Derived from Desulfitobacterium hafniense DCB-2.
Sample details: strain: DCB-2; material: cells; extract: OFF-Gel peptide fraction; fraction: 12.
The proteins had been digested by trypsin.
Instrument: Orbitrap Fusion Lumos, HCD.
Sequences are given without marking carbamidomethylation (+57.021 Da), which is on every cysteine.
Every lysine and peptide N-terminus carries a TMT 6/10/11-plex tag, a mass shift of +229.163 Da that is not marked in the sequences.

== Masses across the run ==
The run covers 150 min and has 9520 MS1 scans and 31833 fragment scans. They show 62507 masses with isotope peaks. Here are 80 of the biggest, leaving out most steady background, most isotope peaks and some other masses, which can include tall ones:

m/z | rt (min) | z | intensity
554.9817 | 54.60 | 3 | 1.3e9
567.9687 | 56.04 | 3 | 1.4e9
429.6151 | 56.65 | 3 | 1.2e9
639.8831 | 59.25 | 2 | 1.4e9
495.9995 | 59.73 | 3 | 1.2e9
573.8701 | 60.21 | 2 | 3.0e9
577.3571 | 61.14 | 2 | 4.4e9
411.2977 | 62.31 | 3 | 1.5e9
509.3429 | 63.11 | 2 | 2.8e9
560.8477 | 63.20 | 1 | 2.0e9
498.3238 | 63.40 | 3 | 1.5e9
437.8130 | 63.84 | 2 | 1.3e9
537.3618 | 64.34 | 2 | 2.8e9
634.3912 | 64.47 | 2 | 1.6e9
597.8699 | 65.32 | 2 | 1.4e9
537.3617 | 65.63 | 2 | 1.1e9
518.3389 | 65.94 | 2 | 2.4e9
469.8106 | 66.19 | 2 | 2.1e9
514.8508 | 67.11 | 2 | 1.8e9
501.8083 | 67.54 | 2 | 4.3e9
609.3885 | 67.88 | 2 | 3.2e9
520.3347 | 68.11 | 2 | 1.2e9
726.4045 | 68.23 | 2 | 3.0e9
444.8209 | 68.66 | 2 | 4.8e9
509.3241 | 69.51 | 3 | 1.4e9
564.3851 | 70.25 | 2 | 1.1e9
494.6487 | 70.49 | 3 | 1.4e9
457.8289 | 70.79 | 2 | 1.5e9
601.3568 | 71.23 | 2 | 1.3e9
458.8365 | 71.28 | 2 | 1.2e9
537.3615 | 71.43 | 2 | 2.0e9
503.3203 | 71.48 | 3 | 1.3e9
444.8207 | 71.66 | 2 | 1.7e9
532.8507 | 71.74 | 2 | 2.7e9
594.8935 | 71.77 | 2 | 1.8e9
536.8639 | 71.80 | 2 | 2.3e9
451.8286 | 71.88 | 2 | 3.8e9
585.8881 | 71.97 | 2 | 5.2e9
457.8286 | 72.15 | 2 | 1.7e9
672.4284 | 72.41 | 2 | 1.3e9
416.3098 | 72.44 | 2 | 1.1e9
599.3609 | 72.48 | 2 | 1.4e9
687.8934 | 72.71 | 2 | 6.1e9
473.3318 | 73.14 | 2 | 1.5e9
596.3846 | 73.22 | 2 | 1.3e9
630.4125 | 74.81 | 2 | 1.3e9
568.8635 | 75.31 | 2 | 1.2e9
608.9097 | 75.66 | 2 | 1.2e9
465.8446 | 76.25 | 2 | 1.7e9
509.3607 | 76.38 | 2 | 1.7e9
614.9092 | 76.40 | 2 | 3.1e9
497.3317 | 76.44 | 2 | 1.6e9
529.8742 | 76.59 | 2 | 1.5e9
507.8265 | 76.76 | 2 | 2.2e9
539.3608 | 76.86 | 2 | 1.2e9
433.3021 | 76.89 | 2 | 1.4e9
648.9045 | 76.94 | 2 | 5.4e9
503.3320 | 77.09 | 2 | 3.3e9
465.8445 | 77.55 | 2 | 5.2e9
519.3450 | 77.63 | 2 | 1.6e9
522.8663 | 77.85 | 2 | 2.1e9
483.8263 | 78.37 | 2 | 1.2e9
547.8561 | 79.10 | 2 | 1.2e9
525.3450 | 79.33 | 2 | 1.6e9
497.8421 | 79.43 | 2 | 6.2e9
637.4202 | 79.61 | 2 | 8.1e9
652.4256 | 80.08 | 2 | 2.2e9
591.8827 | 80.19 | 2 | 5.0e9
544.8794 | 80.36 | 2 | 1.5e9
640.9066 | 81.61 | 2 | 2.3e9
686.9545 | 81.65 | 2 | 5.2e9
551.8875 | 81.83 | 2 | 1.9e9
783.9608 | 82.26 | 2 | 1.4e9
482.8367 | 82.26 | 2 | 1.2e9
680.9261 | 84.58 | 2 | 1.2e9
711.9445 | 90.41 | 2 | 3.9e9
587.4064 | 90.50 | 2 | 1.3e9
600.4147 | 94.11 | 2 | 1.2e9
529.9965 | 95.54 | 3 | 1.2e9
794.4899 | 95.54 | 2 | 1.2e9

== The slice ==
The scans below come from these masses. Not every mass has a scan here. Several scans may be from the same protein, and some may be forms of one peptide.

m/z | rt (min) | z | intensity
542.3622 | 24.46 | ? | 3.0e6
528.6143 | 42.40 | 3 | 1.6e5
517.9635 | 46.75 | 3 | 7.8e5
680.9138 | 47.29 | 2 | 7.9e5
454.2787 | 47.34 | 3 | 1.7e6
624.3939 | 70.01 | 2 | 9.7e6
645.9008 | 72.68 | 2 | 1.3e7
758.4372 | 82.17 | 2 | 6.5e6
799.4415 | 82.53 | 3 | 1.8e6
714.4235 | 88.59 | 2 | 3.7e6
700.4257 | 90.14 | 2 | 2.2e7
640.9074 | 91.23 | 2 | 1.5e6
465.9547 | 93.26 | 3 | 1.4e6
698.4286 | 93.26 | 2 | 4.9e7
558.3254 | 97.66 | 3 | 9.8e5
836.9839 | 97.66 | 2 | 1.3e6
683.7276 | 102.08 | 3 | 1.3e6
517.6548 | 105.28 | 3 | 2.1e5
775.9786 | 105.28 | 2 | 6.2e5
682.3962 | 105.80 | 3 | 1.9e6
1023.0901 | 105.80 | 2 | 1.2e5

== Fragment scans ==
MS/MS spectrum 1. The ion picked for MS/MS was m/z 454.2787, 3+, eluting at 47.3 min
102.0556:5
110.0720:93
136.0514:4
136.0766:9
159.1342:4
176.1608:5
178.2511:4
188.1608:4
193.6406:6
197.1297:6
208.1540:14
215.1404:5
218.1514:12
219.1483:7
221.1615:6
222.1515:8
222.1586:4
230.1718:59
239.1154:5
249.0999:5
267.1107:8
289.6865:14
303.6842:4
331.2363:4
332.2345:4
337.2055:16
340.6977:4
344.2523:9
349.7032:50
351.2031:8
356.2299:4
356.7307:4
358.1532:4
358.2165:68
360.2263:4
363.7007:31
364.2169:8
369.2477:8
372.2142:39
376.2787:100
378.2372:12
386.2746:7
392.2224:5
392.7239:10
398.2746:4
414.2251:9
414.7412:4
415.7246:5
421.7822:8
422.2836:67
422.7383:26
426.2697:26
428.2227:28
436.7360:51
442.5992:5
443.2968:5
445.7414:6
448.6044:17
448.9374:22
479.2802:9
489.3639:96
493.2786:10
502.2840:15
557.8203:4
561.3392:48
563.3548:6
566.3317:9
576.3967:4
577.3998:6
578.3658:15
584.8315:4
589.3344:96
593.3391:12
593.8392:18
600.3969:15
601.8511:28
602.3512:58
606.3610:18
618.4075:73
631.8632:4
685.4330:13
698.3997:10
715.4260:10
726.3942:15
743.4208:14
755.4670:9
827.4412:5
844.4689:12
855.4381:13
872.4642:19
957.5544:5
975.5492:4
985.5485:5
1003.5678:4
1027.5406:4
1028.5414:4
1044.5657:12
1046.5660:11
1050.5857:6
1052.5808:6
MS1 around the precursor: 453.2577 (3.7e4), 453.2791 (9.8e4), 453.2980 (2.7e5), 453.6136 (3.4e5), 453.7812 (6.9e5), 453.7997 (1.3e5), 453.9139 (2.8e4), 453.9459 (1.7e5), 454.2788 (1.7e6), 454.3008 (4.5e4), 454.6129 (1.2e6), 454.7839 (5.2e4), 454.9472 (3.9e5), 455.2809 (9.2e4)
Top hit: RGYHEIK
Match probability: 0.99
What each peak is: 376.2787 [y1]; 489.3639 [y2]; 618.4075 [y3]; 755.4670 [y4]; 378.2372 [y4^2+]; 975.5492 [y6]; 386.2746 [b1]; 193.6406 [b1^2+]; 443.2968 [b2]; 222.1515 [b2^2+]; 606.3610 [b3]; 303.6842 [b3^2+]; 743.4208 [b4]; 372.2142 [b4^2+]; 872.4642 [b5]; 436.7360 [b5^2+]; 985.5485 [b6]; 493.2786 [b6^2+]; 600.3969 [y3-H2O]; 479.2802 [y6-H2O^2+]; 426.2697 [b2-NH3]; 589.3344 [b3-NH3]; 726.3942 [b4-NH3]; 363.7007 [b4-NH3^2+]; 855.4381 [b5-NH3]; 428.2227 [b5-NH3^2+]; 578.3658 [a3]; 715.4260 [a4]; 844.4689 [a5]; 957.5544 [a6]; 448.6044 [precursor-NH3^3+]; 239.1154 [internal HE-CO]; 249.0999 [internal HE-H2O]; 267.1107 [internal HE]; 358.1532 [internal GYH]; 102.0556 [imm E]; 110.0720 [imm H]; 136.0766 [imm Y]; 230.1718 [whole tag]; 448.9374 [precursor-NH3^3+ isotope]

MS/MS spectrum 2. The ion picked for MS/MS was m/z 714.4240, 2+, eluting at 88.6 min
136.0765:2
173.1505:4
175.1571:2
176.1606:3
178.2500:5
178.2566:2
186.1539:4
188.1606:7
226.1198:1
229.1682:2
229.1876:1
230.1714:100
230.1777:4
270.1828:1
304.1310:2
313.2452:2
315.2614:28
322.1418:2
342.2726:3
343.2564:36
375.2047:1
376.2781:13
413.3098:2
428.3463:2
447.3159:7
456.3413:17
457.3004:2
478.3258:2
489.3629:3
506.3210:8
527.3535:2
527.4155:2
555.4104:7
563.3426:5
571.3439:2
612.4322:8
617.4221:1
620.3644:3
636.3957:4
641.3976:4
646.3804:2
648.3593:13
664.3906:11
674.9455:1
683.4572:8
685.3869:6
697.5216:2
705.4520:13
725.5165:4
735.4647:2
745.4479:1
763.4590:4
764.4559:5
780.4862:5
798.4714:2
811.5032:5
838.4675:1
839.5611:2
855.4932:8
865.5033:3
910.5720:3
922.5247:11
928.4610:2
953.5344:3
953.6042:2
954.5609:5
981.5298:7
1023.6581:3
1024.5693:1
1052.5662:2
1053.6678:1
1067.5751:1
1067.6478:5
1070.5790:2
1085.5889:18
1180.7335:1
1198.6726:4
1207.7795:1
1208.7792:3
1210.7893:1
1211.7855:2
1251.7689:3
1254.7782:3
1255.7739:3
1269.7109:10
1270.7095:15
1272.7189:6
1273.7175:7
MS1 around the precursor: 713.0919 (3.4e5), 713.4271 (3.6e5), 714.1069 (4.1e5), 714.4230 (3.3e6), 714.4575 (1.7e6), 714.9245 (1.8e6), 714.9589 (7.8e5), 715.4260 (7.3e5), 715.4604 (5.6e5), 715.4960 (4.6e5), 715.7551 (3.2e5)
Top hit: IYGTVW(+31.99)AK
Match probability: 0.90
What each peak is: 376.2781 [y1]; 447.3159 [y2]; 764.4559 [y4]; 865.5033 [y5]; 922.5247 [y6]; 1085.5889 [y7]; 343.2564 [b1]; 506.3210 [b2]; 563.3426 [b3]; 664.3906 [b4]; 763.4590 [b5]; 981.5298 [b6]; 1052.5662 [b7]; 648.3593 [y3-NH3]; 1067.5751 [y7-H2O]; 646.3804 [b4-H2O]; 745.4479 [b5-H2O]; 315.2614 [a1]; 478.3258 [a2]; 636.3957 [a4]; 735.4647 [a5]; 953.5344 [a6]; 1024.5693 [a7]; 304.1310 [internal YGT-H2O]; 322.1418 [internal YGT]; 136.0765 [imm Y]; 230.1714 [whole tag]

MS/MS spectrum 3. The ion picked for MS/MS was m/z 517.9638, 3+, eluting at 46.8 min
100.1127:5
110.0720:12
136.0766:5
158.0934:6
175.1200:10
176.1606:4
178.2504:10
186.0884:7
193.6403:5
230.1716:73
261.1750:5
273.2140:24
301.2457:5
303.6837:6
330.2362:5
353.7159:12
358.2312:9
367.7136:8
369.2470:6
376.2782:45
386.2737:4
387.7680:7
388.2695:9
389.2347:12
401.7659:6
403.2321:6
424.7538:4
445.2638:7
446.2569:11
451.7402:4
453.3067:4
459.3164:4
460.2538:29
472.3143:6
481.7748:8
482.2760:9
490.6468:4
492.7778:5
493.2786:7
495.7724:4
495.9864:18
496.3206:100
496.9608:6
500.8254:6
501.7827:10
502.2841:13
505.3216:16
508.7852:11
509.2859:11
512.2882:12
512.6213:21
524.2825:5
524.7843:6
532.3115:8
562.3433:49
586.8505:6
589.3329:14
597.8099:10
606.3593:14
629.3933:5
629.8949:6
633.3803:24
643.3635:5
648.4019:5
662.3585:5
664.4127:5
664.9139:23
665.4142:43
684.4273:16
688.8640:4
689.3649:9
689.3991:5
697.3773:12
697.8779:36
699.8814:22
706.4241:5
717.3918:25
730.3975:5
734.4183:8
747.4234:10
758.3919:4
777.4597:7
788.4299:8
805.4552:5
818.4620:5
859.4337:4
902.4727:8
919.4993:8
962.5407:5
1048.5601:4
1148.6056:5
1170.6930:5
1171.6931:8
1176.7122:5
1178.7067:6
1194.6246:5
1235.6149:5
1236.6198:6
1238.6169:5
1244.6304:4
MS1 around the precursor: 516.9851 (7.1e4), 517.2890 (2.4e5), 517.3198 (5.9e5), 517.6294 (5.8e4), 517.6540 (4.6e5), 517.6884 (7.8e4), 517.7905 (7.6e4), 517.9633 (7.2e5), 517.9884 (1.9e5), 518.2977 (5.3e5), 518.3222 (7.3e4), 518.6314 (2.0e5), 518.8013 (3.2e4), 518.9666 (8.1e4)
Top hit: RYGQANAGEK
Match probability: 0.99
What each peak is: 376.2782 [y1]; 505.3216 [y2]; 562.3433 [y3]; 633.3803 [y4]; 747.4234 [y5]; 818.4620 [y6]; 386.2737 [b1]; 193.6403 [b1^2+]; 606.3593 [b3]; 303.6837 [b3^2+]; 734.4183 [b4]; 367.7136 [b4^2+]; 805.4552 [b5]; 403.2321 [b5^2+]; 919.4993 [b6]; 460.2538 [b6^2+]; 495.7724 [b7^2+]; 524.2825 [b8^2+]; 730.3975 [y5-NH3]; 1148.6056 [y9-H2O]; 532.3115 [b2-NH3]; 589.3329 [b3-NH3]; 717.3918 [b4-NH3]; 788.4299 [b5-NH3]; 902.4727 [b6-NH3]; 451.7402 [b6-NH3^2+]; 706.4241 [a4]; 777.4597 [a5]; 512.2882 [precursor-NH3^3+]; 136.0766 [imm Y]; 230.1716 [whole tag]; 512.6213 [precursor-NH3^3+ isotope]; 524.7843 [b8^2+ isotope]

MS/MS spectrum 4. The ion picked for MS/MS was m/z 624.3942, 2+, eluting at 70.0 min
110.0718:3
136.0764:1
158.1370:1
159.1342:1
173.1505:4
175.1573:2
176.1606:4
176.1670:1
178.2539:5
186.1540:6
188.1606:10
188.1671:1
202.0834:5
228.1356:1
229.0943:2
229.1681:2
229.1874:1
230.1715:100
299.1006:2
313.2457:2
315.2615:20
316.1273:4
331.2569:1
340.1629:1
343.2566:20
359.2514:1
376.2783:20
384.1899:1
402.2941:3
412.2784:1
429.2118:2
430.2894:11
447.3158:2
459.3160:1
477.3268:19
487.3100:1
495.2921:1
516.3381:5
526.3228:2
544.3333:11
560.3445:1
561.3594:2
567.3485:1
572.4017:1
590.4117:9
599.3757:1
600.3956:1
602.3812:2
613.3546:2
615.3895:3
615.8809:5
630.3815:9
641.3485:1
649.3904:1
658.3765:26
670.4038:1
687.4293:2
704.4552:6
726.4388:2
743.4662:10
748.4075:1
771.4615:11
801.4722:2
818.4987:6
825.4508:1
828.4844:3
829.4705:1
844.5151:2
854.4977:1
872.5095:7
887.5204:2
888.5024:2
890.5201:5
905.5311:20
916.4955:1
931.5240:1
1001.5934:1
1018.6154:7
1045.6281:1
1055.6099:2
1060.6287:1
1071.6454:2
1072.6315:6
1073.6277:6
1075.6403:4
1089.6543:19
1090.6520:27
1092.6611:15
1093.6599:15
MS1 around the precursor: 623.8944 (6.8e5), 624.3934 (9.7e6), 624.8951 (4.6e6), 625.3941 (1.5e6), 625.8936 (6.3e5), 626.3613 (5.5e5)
Top hit: LSNNLTK
Match probability: 0.99
What each peak is: 376.2783 [y1]; 477.3268 [y2]; 590.4117 [y3]; 704.4552 [y4]; 818.4987 [y5]; 905.5311 [y6]; 343.2566 [b1]; 430.2894 [b2]; 544.3333 [b3]; 658.3765 [b4]; 771.4615 [b5]; 872.5095 [b6]; 359.2514 [y1-NH3]; 459.3160 [y2-H2O]; 572.4017 [y3-H2O]; 687.4293 [y4-NH3]; 801.4722 [y5-NH3]; 887.5204 [y6-H2O]; 888.5024 [y6-NH3]; 412.2784 [b2-H2O]; 526.3228 [b3-H2O]; 641.3485 [b4-NH3]; 854.4977 [b6-H2O]; 315.2615 [a1]; 402.2941 [a2]; 516.3381 [a3]; 630.3815 [a4]; 743.4662 [a5]; 844.5151 [a6]; 615.3895 [precursor-H2O^2+]; 615.8809 [precursor-NH3^2+]; 202.0834 [internal SN]; 228.1356 [internal NL]; 229.0943 [internal NN]; 316.1273 [internal SNN]; 429.2118 [internal SNNL]; 230.1715 [whole tag]

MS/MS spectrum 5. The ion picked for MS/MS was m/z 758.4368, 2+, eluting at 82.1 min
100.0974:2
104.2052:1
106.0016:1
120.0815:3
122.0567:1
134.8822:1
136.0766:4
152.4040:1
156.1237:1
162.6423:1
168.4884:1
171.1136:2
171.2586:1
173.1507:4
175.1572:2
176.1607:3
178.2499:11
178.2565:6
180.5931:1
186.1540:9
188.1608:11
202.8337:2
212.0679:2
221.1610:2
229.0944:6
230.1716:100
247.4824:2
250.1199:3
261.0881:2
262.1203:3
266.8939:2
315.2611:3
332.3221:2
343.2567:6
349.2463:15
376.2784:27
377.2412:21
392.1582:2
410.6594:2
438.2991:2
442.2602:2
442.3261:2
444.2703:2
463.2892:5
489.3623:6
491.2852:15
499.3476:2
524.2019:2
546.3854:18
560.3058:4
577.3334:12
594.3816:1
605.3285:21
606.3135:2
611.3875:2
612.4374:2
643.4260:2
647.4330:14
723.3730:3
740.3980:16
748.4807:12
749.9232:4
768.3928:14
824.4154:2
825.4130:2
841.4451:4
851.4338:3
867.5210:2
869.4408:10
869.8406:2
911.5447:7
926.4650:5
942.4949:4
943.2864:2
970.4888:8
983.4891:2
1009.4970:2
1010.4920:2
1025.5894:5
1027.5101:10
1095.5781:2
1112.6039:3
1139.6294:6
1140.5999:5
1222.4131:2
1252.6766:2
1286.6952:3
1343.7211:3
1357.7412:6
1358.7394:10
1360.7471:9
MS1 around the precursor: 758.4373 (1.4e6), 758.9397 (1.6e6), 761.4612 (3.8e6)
Top hit: FNNYTTGLK
Match probability: 0.99
What each peak is: 376.2784 [y1]; 489.3623 [y2]; 546.3854 [y3]; 647.4330 [y4]; 748.4807 [y5]; 911.5447 [y6]; 1025.5894 [y7]; 1139.6294 [y8]; 377.2412 [b1]; 491.2852 [b2]; 605.3285 [b3]; 768.3928 [b4]; 869.4408 [b5]; 970.4888 [b6]; 1027.5101 [b7]; 1140.5999 [b8]; 851.4338 [b5-H2O]; 1009.4970 [b7-H2O]; 1010.4920 [b7-NH3]; 349.2463 [a1]; 463.2892 [a2]; 577.3334 [a3]; 740.3980 [a4]; 841.4451 [a5]; 942.4949 [a6]; 1112.6039 [a8]; 749.9232 [precursor-NH3^2+]; 171.1136 [internal GL]; 229.0944 [internal NN]; 392.1582 [internal NNY]; 120.0815 [imm F]; 136.0766 [imm Y]; 230.1716 [whole tag]

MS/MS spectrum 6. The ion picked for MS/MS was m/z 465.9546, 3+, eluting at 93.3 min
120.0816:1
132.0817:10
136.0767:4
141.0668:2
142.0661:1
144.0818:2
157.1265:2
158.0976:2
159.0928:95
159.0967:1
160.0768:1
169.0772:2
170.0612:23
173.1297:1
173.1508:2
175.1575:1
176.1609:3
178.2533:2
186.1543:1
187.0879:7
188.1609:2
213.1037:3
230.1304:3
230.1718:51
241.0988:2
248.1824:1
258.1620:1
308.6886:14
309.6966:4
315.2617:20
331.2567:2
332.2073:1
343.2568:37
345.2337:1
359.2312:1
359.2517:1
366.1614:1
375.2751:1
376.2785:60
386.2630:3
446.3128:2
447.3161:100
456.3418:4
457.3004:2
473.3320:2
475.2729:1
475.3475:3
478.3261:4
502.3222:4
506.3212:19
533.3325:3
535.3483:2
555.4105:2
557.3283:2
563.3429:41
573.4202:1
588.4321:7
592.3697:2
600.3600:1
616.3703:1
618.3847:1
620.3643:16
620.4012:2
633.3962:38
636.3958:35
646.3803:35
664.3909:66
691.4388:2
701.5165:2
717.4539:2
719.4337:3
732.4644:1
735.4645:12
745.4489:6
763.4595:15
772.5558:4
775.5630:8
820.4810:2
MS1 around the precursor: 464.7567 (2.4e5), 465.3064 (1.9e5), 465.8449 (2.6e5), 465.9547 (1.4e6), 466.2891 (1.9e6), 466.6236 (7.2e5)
Against scan 2, this peptide measures about 31.99 Da lighter. Shared peaks include that scan's b1, b2, b3, b4, b5, y1 and y2. Moved by the same mass: scan 2's y4 to 732.4644.
Top hit: IYGTVWAK
Match probability: 0.99
What each peak is: 376.2785 [y1]; 447.3161 [y2]; 633.3962 [y3]; 732.4644 [y4]; 343.2568 [b1]; 506.3212 [b2]; 563.3429 [b3]; 664.3909 [b4]; 763.4595 [b5]; 359.2517 [y1-NH3]; 616.3703 [y3-NH3]; 308.6886 [y3-NH3^2+]; 646.3803 [b4-H2O]; 745.4489 [b5-H2O]; 315.2617 [a1]; 478.3261 [a2]; 535.3483 [a3]; 636.3958 [a4]; 735.4645 [a5]; 136.0767 [imm Y]; 159.0928 [imm W]; 230.1718 [whole tag]

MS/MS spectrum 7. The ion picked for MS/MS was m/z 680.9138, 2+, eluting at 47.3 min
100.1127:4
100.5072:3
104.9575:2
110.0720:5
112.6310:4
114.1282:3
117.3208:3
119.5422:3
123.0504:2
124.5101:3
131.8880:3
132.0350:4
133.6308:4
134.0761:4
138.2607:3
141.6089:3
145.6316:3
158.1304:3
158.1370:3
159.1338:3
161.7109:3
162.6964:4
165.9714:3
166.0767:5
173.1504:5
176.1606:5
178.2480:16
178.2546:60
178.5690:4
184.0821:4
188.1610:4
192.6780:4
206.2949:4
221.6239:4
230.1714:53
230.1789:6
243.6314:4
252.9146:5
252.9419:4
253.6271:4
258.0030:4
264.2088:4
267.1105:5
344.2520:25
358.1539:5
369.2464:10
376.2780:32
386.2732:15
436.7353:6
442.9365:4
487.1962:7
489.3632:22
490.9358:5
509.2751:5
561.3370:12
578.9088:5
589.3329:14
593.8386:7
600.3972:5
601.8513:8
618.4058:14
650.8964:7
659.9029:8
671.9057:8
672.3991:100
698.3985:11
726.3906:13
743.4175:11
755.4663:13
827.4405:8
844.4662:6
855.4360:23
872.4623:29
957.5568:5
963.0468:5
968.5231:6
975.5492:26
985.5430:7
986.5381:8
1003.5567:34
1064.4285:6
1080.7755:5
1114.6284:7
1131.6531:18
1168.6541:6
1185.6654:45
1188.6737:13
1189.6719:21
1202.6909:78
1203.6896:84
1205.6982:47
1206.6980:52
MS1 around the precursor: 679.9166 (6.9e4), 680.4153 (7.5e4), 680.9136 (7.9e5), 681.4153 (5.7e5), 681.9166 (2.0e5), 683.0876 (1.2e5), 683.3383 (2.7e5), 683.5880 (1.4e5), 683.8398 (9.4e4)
The same neutral mass as scan 1, at another charge and at about the same time. Recurring here: scan 1's b5, b5^2+, b6, y1, y2, y3, y4 and y6.
Top hit: RGYHEIK
Match probability: 0.90
What each peak is: 376.2780 [y1]; 489.3632 [y2]; 618.4058 [y3]; 755.4663 [y4]; 975.5492 [y6]; 386.2732 [b1]; 743.4175 [b4]; 872.4623 [b5]; 436.7353 [b5^2+]; 985.5430 [b6]; 600.3972 [y3-H2O]; 589.3329 [b3-NH3]; 726.3906 [b4-NH3]; 855.4360 [b5-NH3]; 968.5231 [b6-NH3]; 844.4662 [a5]; 957.5568 [a6]; 671.9057 [precursor-H2O^2+]; 672.3991 [precursor-NH3^2+]; 358.1539 [internal GYH]; 487.1962 [internal GYHE]; 110.0720 [imm H]; 230.1714 [whole tag]; 986.5381 [b6 isotope]

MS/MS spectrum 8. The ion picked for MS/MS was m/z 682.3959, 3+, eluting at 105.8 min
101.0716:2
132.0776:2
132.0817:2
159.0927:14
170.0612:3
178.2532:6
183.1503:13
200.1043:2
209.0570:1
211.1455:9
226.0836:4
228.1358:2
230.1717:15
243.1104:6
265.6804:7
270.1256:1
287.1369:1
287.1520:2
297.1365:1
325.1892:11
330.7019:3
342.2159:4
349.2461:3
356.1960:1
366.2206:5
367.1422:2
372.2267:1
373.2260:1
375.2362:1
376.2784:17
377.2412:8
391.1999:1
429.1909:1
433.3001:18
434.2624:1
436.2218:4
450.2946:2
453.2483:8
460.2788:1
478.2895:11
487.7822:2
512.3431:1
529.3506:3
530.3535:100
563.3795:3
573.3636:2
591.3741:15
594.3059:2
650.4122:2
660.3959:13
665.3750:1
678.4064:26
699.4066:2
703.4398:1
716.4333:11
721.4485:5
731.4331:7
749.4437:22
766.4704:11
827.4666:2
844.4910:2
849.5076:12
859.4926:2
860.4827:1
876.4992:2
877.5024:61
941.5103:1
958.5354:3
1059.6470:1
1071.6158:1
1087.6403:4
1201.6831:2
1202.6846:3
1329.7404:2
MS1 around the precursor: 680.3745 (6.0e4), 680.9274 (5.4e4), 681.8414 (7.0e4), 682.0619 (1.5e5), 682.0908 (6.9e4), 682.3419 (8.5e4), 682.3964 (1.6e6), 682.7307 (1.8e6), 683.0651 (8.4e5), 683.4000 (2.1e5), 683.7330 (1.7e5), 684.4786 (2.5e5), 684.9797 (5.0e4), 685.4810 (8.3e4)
Top hit: FTLSAQPLNQWPGK
Match probability: 0.99
What each peak is: 376.2784 [y1]; 433.3001 [y2]; 530.3535 [y3]; 265.6804 [y3^2+]; 716.4333 [y4]; 844.4910 [y5]; 958.5354 [y6]; 1071.6158 [y7]; 377.2412 [b1]; 478.2895 [b2]; 591.3741 [b3]; 678.4064 [b4]; 749.4437 [b5]; 877.5024 [b6]; 1087.6403 [b8]; 1201.6831 [b9]; 1329.7404 [b10]; 512.3431 [y3-H2O]; 699.4066 [y4-NH3]; 827.4666 [y5-NH3]; 941.5103 [y6-NH3]; 460.2788 [b2-H2O]; 573.3636 [b3-H2O]; 660.3959 [b4-H2O]; 731.4331 [b5-H2O]; 859.4926 [b6-H2O]; 860.4827 [b6-NH3]; 349.2461 [a1]; 450.2946 [a2]; 563.3795 [a3]; 650.4122 [a4]; 721.4485 [a5]; 849.5076 [a6]; 1059.6470 [a8]; 183.1503 [internal PL-CO]; 200.1043 [internal AQ]; 211.1455 [internal PL]; 228.1358 [internal LN]; 243.1104 [internal NQ]; 287.1369 [internal SAQ]; 325.1892 [internal PLN]; 356.1960 [internal LNQ]; 429.1909 [internal NQW]; 453.2483 [internal QPLN]; 101.0716 [imm Q]; 159.0927 [imm W]; 230.1717 [whole tag]; 1202.6846 [b9 isotope]

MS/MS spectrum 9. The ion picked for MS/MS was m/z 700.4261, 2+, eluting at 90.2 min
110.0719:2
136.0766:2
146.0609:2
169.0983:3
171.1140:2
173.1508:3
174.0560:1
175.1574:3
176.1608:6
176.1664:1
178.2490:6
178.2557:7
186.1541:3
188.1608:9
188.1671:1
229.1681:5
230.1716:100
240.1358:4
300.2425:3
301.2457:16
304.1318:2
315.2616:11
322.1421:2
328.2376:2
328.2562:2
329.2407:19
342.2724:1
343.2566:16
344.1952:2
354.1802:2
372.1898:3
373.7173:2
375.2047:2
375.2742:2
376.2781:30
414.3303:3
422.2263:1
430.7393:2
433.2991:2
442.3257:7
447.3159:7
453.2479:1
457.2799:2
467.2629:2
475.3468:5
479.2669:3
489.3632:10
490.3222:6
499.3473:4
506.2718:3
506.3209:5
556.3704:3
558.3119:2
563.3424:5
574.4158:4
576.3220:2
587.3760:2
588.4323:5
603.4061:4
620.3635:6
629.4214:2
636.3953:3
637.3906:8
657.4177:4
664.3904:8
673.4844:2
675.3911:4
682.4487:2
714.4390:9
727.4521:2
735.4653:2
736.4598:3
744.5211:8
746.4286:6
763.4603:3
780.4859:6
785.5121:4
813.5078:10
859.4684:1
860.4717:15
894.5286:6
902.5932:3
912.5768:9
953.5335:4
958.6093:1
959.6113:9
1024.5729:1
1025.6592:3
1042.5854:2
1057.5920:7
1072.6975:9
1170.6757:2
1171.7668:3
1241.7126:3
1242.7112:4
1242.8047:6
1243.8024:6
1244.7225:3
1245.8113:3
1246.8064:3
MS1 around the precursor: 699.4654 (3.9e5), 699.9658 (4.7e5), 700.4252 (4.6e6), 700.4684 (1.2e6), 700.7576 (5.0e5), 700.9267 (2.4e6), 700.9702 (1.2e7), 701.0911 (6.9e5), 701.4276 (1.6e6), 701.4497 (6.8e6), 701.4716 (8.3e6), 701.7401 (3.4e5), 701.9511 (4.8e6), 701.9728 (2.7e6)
Compared with scan 6, this peptide measures about 4.00 Da heavier. The peaks in common include that scan's b1, b2, b3, b4, b5, y1 and y2. Shifted by that mass: that scan's y3 to 637.3906, y4 to 736.4598.
Top hit: IYGTVW(+3.99)AK
Match probability: 0.90
What each peak is: 376.2781 [y1]; 447.3159 [y2]; 637.3906 [y3]; 736.4598 [y4]; 894.5286 [y6]; 1057.5920 [y7]; 343.2566 [b1]; 506.3209 [b2]; 563.3424 [b3]; 664.3904 [b4]; 763.4603 [b5]; 953.5335 [b6]; 1024.5729 [b7]; 620.3635 [y3-NH3]; 315.2616 [a1]; 636.3953 [a4]; 735.4653 [a5]; 304.1318 [internal YGT-H2O]; 322.1421 [internal YGT]; 136.0766 [imm Y]; 230.1716 [whole tag]

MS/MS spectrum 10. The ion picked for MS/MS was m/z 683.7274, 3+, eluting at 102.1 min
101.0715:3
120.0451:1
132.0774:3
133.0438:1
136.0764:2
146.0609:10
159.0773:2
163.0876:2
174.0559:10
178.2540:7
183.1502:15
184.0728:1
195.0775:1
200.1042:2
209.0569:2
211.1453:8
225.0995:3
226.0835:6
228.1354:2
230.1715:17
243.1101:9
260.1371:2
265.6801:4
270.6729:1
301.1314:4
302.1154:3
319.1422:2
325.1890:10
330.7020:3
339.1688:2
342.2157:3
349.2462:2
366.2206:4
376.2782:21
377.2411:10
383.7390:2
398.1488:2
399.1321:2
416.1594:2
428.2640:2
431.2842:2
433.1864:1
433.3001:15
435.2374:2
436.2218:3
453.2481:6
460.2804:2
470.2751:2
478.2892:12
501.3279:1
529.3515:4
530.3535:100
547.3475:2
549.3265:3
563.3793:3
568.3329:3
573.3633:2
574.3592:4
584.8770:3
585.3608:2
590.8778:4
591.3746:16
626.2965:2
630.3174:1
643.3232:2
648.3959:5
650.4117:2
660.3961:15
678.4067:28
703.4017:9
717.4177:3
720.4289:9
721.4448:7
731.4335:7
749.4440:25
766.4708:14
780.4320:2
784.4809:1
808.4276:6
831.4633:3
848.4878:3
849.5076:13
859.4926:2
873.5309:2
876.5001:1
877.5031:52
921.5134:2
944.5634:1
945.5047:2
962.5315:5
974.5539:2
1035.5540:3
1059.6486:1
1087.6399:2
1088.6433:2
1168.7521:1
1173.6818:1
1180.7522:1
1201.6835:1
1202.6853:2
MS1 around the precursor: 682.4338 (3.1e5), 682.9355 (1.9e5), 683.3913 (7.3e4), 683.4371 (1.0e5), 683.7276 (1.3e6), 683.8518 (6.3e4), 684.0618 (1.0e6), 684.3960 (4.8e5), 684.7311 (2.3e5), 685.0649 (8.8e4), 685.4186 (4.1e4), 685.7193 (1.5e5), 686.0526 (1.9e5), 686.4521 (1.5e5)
Compared with scan 8, this peptide measures about 3.99 Da heavier. The peaks in common include that scan's b5, b6, b8, b9, y1, y2, y3 and y3^2+. Moved by the same mass: scan 8's y4 to 720.4289, y5 to 848.4878, y6 to 962.5315.
Top hit: FTLSAQPLNQW(+3.99)PGK
Match probability: 0.90
What each peak is: 376.2782 [y1]; 433.3001 [y2]; 530.3535 [y3]; 265.6801 [y3^2+]; 720.4289 [y4]; 848.4878 [y5]; 962.5315 [y6]; 377.2411 [b1]; 478.2892 [b2]; 591.3746 [b3]; 678.4067 [b4]; 749.4440 [b5]; 877.5031 [b6]; 974.5539 [b7]; 1087.6399 [b8]; 1201.6835 [b9]; 703.4017 [y4-NH3]; 831.4633 [y5-NH3]; 945.5047 [y6-NH3]; 460.2804 [b2-H2O]; 573.3633 [b3-H2O]; 660.3961 [b4-H2O]; 731.4335 [b5-H2O]; 859.4926 [b6-H2O]; 349.2462 [a1]; 563.3793 [a3]; 650.4117 [a4]; 721.4448 [a5]; 849.5076 [a6]; 1059.6486 [a8]; 159.0773 [internal SA]; 183.1502 [internal PL-CO]; 200.1042 [internal AQ]; 211.1453 [internal PL]; 228.1354 [internal LN]; 243.1101 [internal NQ]; 319.1422 [internal QW(+3.99)]; 325.1890 [internal PLN]; 433.1864 [internal NQW(+3.99)]; 453.2481 [internal QPLN]; 643.3232 [internal PLNQW(+3.99)]; 101.0715 [imm Q]; 230.1715 [whole tag]; 1088.6433 [b8 isotope]; 1202.6853 [b9 isotope]

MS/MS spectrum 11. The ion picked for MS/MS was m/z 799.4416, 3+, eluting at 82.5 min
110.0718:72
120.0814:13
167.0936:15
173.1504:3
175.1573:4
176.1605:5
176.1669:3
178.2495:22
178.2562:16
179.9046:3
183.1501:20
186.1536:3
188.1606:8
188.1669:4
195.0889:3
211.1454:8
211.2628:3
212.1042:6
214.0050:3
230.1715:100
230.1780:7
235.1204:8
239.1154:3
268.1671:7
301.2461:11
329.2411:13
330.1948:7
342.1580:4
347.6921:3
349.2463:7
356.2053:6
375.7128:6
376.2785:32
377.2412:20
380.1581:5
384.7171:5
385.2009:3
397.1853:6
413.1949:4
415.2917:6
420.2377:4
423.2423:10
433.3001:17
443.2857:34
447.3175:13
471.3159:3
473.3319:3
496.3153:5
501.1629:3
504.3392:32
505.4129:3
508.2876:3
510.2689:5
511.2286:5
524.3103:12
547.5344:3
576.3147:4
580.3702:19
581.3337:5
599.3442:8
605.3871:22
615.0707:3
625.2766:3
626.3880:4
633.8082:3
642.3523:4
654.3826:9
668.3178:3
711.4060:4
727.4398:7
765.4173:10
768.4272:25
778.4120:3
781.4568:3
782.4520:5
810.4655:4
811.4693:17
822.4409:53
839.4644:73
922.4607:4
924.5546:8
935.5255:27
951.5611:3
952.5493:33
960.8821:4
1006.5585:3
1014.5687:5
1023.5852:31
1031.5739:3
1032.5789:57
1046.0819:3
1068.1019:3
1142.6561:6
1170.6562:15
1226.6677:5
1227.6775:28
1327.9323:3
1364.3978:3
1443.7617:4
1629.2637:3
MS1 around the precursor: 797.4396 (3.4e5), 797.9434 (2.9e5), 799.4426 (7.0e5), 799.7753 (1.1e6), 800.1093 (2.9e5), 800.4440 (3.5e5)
Top hit: VNPNGGAIAFGHPLGCTGAK
Match probability: 0.99
What each peak is: 376.2785 [y1]; 447.3175 [y2]; 504.3392 [y3]; 605.3871 [y4]; 765.4173 [y5]; 822.4409 [y6]; 935.5255 [y7]; 1032.5789 [y8]; 1226.6677 [y10]; 329.2411 [b1]; 443.2857 [b2]; 654.3826 [b4]; 711.4060 [b5]; 768.4272 [b6]; 839.4644 [b7]; 952.5493 [b8]; 1023.5852 [b9]; 1170.6562 [b10]; 1227.6775 [b11]; 1014.5687 [y8-H2O]; 576.3147 [y9-H2O^2+]; 1006.5585 [b9-NH3]; 301.2461 [a1]; 415.2917 [a2]; 626.3880 [a4]; 811.4693 [a7]; 924.5546 [a8]; 1142.6561 [a10]; 167.0936 [internal GH-CO]; 183.1501 [internal PL-CO]; 195.0889 [internal GH]; 211.1454 [internal PL]; 212.1042 [internal NP]; 235.1204 [internal HP]; 268.1671 [internal PLG]; 342.1580 [internal FGH]; 397.1853 [internal PNGGA]; 413.1949 [internal AFGH]; 510.2689 [internal PNGGAI]; 110.0718 [imm H]; 120.0814 [imm F]; 230.1715 [whole tag]

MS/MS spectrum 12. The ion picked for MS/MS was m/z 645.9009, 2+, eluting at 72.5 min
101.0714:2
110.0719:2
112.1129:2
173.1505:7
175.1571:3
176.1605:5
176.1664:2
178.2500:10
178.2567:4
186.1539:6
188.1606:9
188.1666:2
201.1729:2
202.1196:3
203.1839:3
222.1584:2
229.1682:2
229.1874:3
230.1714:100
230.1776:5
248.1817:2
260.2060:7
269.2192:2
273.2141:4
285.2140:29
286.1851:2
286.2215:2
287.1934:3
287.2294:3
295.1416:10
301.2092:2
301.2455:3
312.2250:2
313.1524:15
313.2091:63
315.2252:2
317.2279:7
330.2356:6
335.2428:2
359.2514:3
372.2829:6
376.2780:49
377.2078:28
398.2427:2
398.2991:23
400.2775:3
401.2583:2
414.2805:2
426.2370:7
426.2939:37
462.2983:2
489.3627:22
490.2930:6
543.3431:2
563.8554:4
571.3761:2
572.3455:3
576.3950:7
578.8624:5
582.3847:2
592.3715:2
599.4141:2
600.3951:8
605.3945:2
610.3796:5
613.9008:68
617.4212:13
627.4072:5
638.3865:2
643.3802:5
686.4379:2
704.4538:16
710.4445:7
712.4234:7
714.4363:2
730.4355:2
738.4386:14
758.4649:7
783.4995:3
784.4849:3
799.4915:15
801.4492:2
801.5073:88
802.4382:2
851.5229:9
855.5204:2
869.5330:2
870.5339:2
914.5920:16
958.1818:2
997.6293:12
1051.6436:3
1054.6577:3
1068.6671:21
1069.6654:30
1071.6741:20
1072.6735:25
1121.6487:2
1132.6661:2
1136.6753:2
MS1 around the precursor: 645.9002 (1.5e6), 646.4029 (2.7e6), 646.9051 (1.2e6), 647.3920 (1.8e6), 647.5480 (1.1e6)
Top hit: M(+15.99)LPSQIK
Match probability: 0.99
What each peak is: 376.2780 [y1]; 489.3627 [y2]; 617.4212 [y3]; 704.4538 [y4]; 801.5073 [y5]; 401.2583 [y5^2+]; 914.5920 [y6]; 377.2078 [b1]; 490.2930 [b2]; 802.4382 [b5]; 359.2514 [y1-NH3]; 599.4141 [y3-H2O]; 600.3951 [y3-NH3]; 686.4379 [y4-H2O]; 783.4995 [y5-H2O]; 784.4849 [y5-NH3]; 426.2939 [b2-CH4SO]; 610.3796 [b4-CH4SO]; 738.4386 [b5-CH4SO]; 851.5229 [b6-CH4SO]; 462.2983 [a2]; 613.9008 [precursor-CH4SO^2+]; 295.1416 [internal PSQ-H2O]; 313.1524 [internal PSQ]; 426.2370 [internal LPSQ]; 101.0714 [imm Q]; 230.1714 [whole tag]

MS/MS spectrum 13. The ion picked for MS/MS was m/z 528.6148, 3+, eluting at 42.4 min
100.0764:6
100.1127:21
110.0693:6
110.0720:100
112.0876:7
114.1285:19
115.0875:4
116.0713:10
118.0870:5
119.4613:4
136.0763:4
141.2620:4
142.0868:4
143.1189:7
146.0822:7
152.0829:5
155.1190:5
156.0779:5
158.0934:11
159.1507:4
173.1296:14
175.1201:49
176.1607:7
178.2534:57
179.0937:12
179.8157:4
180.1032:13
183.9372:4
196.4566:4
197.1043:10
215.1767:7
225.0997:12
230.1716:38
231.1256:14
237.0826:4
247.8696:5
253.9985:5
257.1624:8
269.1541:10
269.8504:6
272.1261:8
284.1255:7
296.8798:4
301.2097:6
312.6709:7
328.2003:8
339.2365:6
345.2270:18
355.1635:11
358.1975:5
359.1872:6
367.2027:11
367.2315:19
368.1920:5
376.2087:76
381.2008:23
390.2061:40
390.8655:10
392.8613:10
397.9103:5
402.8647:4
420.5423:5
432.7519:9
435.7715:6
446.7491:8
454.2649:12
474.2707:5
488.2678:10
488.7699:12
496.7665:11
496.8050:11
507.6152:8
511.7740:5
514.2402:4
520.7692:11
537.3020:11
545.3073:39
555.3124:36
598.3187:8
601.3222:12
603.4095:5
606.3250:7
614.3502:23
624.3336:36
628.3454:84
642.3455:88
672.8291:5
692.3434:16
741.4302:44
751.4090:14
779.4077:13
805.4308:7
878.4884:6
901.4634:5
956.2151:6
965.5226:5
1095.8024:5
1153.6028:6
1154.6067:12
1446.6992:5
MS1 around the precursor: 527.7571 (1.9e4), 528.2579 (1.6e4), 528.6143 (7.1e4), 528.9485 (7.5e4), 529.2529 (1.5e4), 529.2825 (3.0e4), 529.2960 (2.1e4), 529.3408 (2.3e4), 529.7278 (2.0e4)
Top hit: HSTSHLM(+15.99)AEAVR
Match probability: 0.99
What each peak is: 175.1201 [y1]; 345.2270 [y3]; 474.2707 [y4]; 545.3073 [y5]; 692.3434 [y6]; 805.4308 [y7]; 367.2315 [b1]; 454.2649 [b2]; 555.3124 [b3]; 642.3455 [b4]; 779.4077 [b5]; 390.2061 [b5^2+]; 446.7491 [b6^2+]; 158.0934 [y1-NH3]; 257.1624 [y2-NH3]; 328.2003 [y3-NH3]; 628.3454 [y6-CH4SO]; 741.4302 [y7-CH4SO]; 878.4884 [y8-CH4SO]; 965.5226 [y9-CH4SO]; 1153.6028 [y11-CH4SO]; 537.3020 [b3-H2O]; 269.1541 [b3-H2O^2+]; 624.3336 [b4-H2O]; 312.6709 [b4-H2O^2+]; 381.2008 [b5-H2O^2+]; 339.2365 [a1]; 614.3502 [a4]; 751.4090 [a5]; 272.1261 [internal AEA]; 110.0720 [imm H]; 112.0876 [imm R-NH3]; 230.1716 [whole tag]

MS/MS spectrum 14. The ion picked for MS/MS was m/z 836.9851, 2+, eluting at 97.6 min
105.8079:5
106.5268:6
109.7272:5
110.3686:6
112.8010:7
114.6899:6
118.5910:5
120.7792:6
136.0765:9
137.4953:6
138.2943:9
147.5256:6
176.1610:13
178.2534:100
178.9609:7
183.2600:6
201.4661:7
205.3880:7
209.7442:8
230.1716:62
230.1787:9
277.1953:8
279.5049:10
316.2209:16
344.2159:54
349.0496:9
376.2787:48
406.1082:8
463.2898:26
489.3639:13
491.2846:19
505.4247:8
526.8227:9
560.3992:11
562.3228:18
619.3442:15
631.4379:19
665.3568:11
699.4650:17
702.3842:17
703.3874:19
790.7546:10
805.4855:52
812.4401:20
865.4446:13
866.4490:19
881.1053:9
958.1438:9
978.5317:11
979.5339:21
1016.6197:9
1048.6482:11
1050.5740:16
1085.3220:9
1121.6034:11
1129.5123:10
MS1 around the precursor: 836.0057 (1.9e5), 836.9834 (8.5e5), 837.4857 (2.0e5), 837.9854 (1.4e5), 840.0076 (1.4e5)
Top hit: NFAGM(+15.99)YIAAIK
Match probability: 0.99
What each peak is: 376.2787 [y1]; 489.3639 [y2]; 560.3992 [y3]; 631.4379 [y4]; 344.2159 [b1]; 491.2846 [b2]; 562.3228 [b3]; 619.3442 [b4]; 702.3842 [b5-CH4SO]; 865.4446 [b6-CH4SO]; 978.5317 [b7-CH4SO]; 316.2209 [a1]; 463.2898 [a2]; 136.0765 [imm Y]; 230.1716 [whole tag]

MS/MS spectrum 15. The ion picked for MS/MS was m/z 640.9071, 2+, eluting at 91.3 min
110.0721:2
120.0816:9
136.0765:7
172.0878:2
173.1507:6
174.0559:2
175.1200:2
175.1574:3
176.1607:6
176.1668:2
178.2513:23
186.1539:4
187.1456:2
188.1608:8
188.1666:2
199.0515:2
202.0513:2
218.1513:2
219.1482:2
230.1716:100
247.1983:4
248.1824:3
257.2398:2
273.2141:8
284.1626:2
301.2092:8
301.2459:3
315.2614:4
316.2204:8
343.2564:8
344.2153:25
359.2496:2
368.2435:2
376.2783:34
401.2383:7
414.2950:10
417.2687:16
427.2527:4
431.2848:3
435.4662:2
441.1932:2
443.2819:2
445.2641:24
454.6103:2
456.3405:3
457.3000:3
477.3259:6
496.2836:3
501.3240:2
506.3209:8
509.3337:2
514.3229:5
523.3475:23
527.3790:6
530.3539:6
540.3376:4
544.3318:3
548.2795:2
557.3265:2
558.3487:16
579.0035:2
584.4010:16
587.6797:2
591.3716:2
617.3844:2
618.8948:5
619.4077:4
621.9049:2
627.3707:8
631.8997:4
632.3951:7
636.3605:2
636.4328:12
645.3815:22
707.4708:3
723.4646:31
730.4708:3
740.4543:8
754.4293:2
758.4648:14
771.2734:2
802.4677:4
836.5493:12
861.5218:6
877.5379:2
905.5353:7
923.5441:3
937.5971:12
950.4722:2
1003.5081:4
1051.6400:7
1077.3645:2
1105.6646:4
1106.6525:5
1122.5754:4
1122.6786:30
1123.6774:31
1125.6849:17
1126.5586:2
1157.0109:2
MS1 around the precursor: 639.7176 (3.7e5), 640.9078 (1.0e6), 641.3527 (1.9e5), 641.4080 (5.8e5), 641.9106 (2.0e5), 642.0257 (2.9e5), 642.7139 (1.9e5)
Top hit: NTISLFK
Match probability: 0.99
What each peak is: 376.2783 [y1]; 523.3475 [y2]; 636.4328 [y3]; 723.4646 [y4]; 836.5493 [y5]; 937.5971 [y6]; 344.2153 [b1]; 445.2641 [b2]; 558.3487 [b3]; 645.3815 [b4]; 758.4648 [b5]; 905.5353 [b6]; 359.2496 [y1-NH3]; 506.3209 [y2-NH3]; 619.4077 [y3-NH3]; 427.2527 [b2-H2O]; 540.3376 [b3-H2O]; 627.3707 [b4-H2O]; 740.4543 [b5-H2O]; 316.2204 [a1]; 417.2687 [a2]; 530.3539 [a3]; 617.3844 [a4]; 730.4708 [a5]; 877.5379 [a6]; 631.8997 [precursor-H2O^2+]; 632.3951 [precursor-NH3^2+]; 120.0816 [imm F]; 230.1716 [whole tag]

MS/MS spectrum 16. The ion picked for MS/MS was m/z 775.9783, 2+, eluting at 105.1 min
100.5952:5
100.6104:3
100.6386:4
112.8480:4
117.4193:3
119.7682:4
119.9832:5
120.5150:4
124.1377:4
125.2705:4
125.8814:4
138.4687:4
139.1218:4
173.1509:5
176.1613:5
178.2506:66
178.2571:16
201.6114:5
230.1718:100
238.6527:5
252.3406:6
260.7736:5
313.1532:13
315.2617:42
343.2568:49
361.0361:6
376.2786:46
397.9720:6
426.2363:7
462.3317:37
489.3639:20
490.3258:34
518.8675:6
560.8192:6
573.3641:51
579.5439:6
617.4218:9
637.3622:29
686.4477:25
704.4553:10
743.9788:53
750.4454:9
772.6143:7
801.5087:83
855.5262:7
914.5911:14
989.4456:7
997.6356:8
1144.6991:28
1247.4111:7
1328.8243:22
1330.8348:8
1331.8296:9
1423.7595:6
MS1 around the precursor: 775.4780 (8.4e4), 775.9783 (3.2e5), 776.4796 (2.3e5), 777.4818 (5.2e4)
Against scan 12, the neutral mass is about 260.15 Da heavier. Shared peaks include scan 12's y1, y2, y3, y4, y5 and y6. Moved by the same mass: that scan's b1 to 637.3622 (b3 here), b2 to 750.4454 (b4 here).
Top hit: IFM(+15.99)LPSQIK
Match probability: 0.99
What each peak is: 376.2786 [y1]; 489.3639 [y2]; 617.4218 [y3]; 704.4553 [y4]; 801.5087 [y5]; 914.5911 [y6]; 343.2568 [b1]; 490.3258 [b2]; 637.3622 [b3]; 750.4454 [b4]; 686.4477 [y4-H2O]; 997.6356 [y7-CH4SO]; 1144.6991 [y8-CH4SO]; 573.3641 [b3-CH4SO]; 315.2617 [a1]; 462.3317 [a2]; 743.9788 [precursor-CH4SO^2+]; 313.1532 [internal PSQ]; 426.2363 [internal LPSQ]; 230.1718 [whole tag]

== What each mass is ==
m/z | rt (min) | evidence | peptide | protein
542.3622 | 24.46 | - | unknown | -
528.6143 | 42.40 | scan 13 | HSTSHLM(+15.99)AEAVR | thrS
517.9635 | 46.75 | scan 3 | RYGQANAGEK | thrS
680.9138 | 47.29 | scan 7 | RGYHEIK | thrS
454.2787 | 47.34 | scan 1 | RGYHEIK | thrS
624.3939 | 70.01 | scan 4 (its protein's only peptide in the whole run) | LSNNLTK | Transcriptional regulator, MarR family (B8FW56) (rests on one peptide)
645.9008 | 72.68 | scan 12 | M(+15.99)LPSQIK | thrS
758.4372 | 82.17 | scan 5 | FNNYTTGLK | Putative zinc-finger domain-containing protein (B8G1D3)
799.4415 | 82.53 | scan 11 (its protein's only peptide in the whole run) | VNPNGGAIAFGHPLGCTGAK | Acetyl-CoA acetyltransferase (B8FWN4) (rests on one peptide)
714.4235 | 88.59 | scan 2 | IYGTVW(+31.99)AK | thrS
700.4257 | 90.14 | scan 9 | IYGTVW(+3.99)AK | thrS
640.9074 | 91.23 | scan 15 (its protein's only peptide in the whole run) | NTISLFK | ABC3 transporter permease C-terminal domain-containing protein (B8FPS6) (rests on one peptide)
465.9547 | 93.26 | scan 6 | IYGTVWAK | thrS
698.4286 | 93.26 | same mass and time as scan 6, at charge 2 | IYGTVWAK | thrS
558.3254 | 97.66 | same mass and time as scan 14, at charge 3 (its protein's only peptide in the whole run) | NFAGM(+15.99)YIAAIK | Adenylate cyclase (B8FUF5) (rests on one peptide)
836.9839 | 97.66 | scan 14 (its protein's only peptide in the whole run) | NFAGM(+15.99)YIAAIK | Adenylate cyclase (B8FUF5) (rests on one peptide)
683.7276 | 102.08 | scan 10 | FTLSAQPLNQW(+3.99)PGK | Putative zinc-finger domain-containing protein (B8G1D3)
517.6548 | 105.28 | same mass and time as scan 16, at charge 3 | IFM(+15.99)LPSQIK | thrS
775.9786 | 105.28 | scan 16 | IFM(+15.99)LPSQIK | thrS
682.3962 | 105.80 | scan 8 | FTLSAQPLNQWPGK | Putative zinc-finger domain-containing protein (B8G1D3)
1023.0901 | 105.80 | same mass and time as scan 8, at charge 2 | FTLSAQPLNQWPGK | Putative zinc-finger domain-containing protein (B8G1D3)

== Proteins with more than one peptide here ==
- Scans 1, 2, 3, 6, 7, 9, 12, 13 and 16: 6 peptides of Threonine--tRNA ligase (thrS, B8FZH0). These scans cover residues 74-85, 218-225, 288-294, 386-394 and 609-618 of its 639 residues.
- Scans 5, 8 and 10: 2 peptides of Putative zinc-finger domain-containing protein (Dhaf_3163, B8G1D3). These scans cover residues 352-365 and 455-463 of its 525 residues.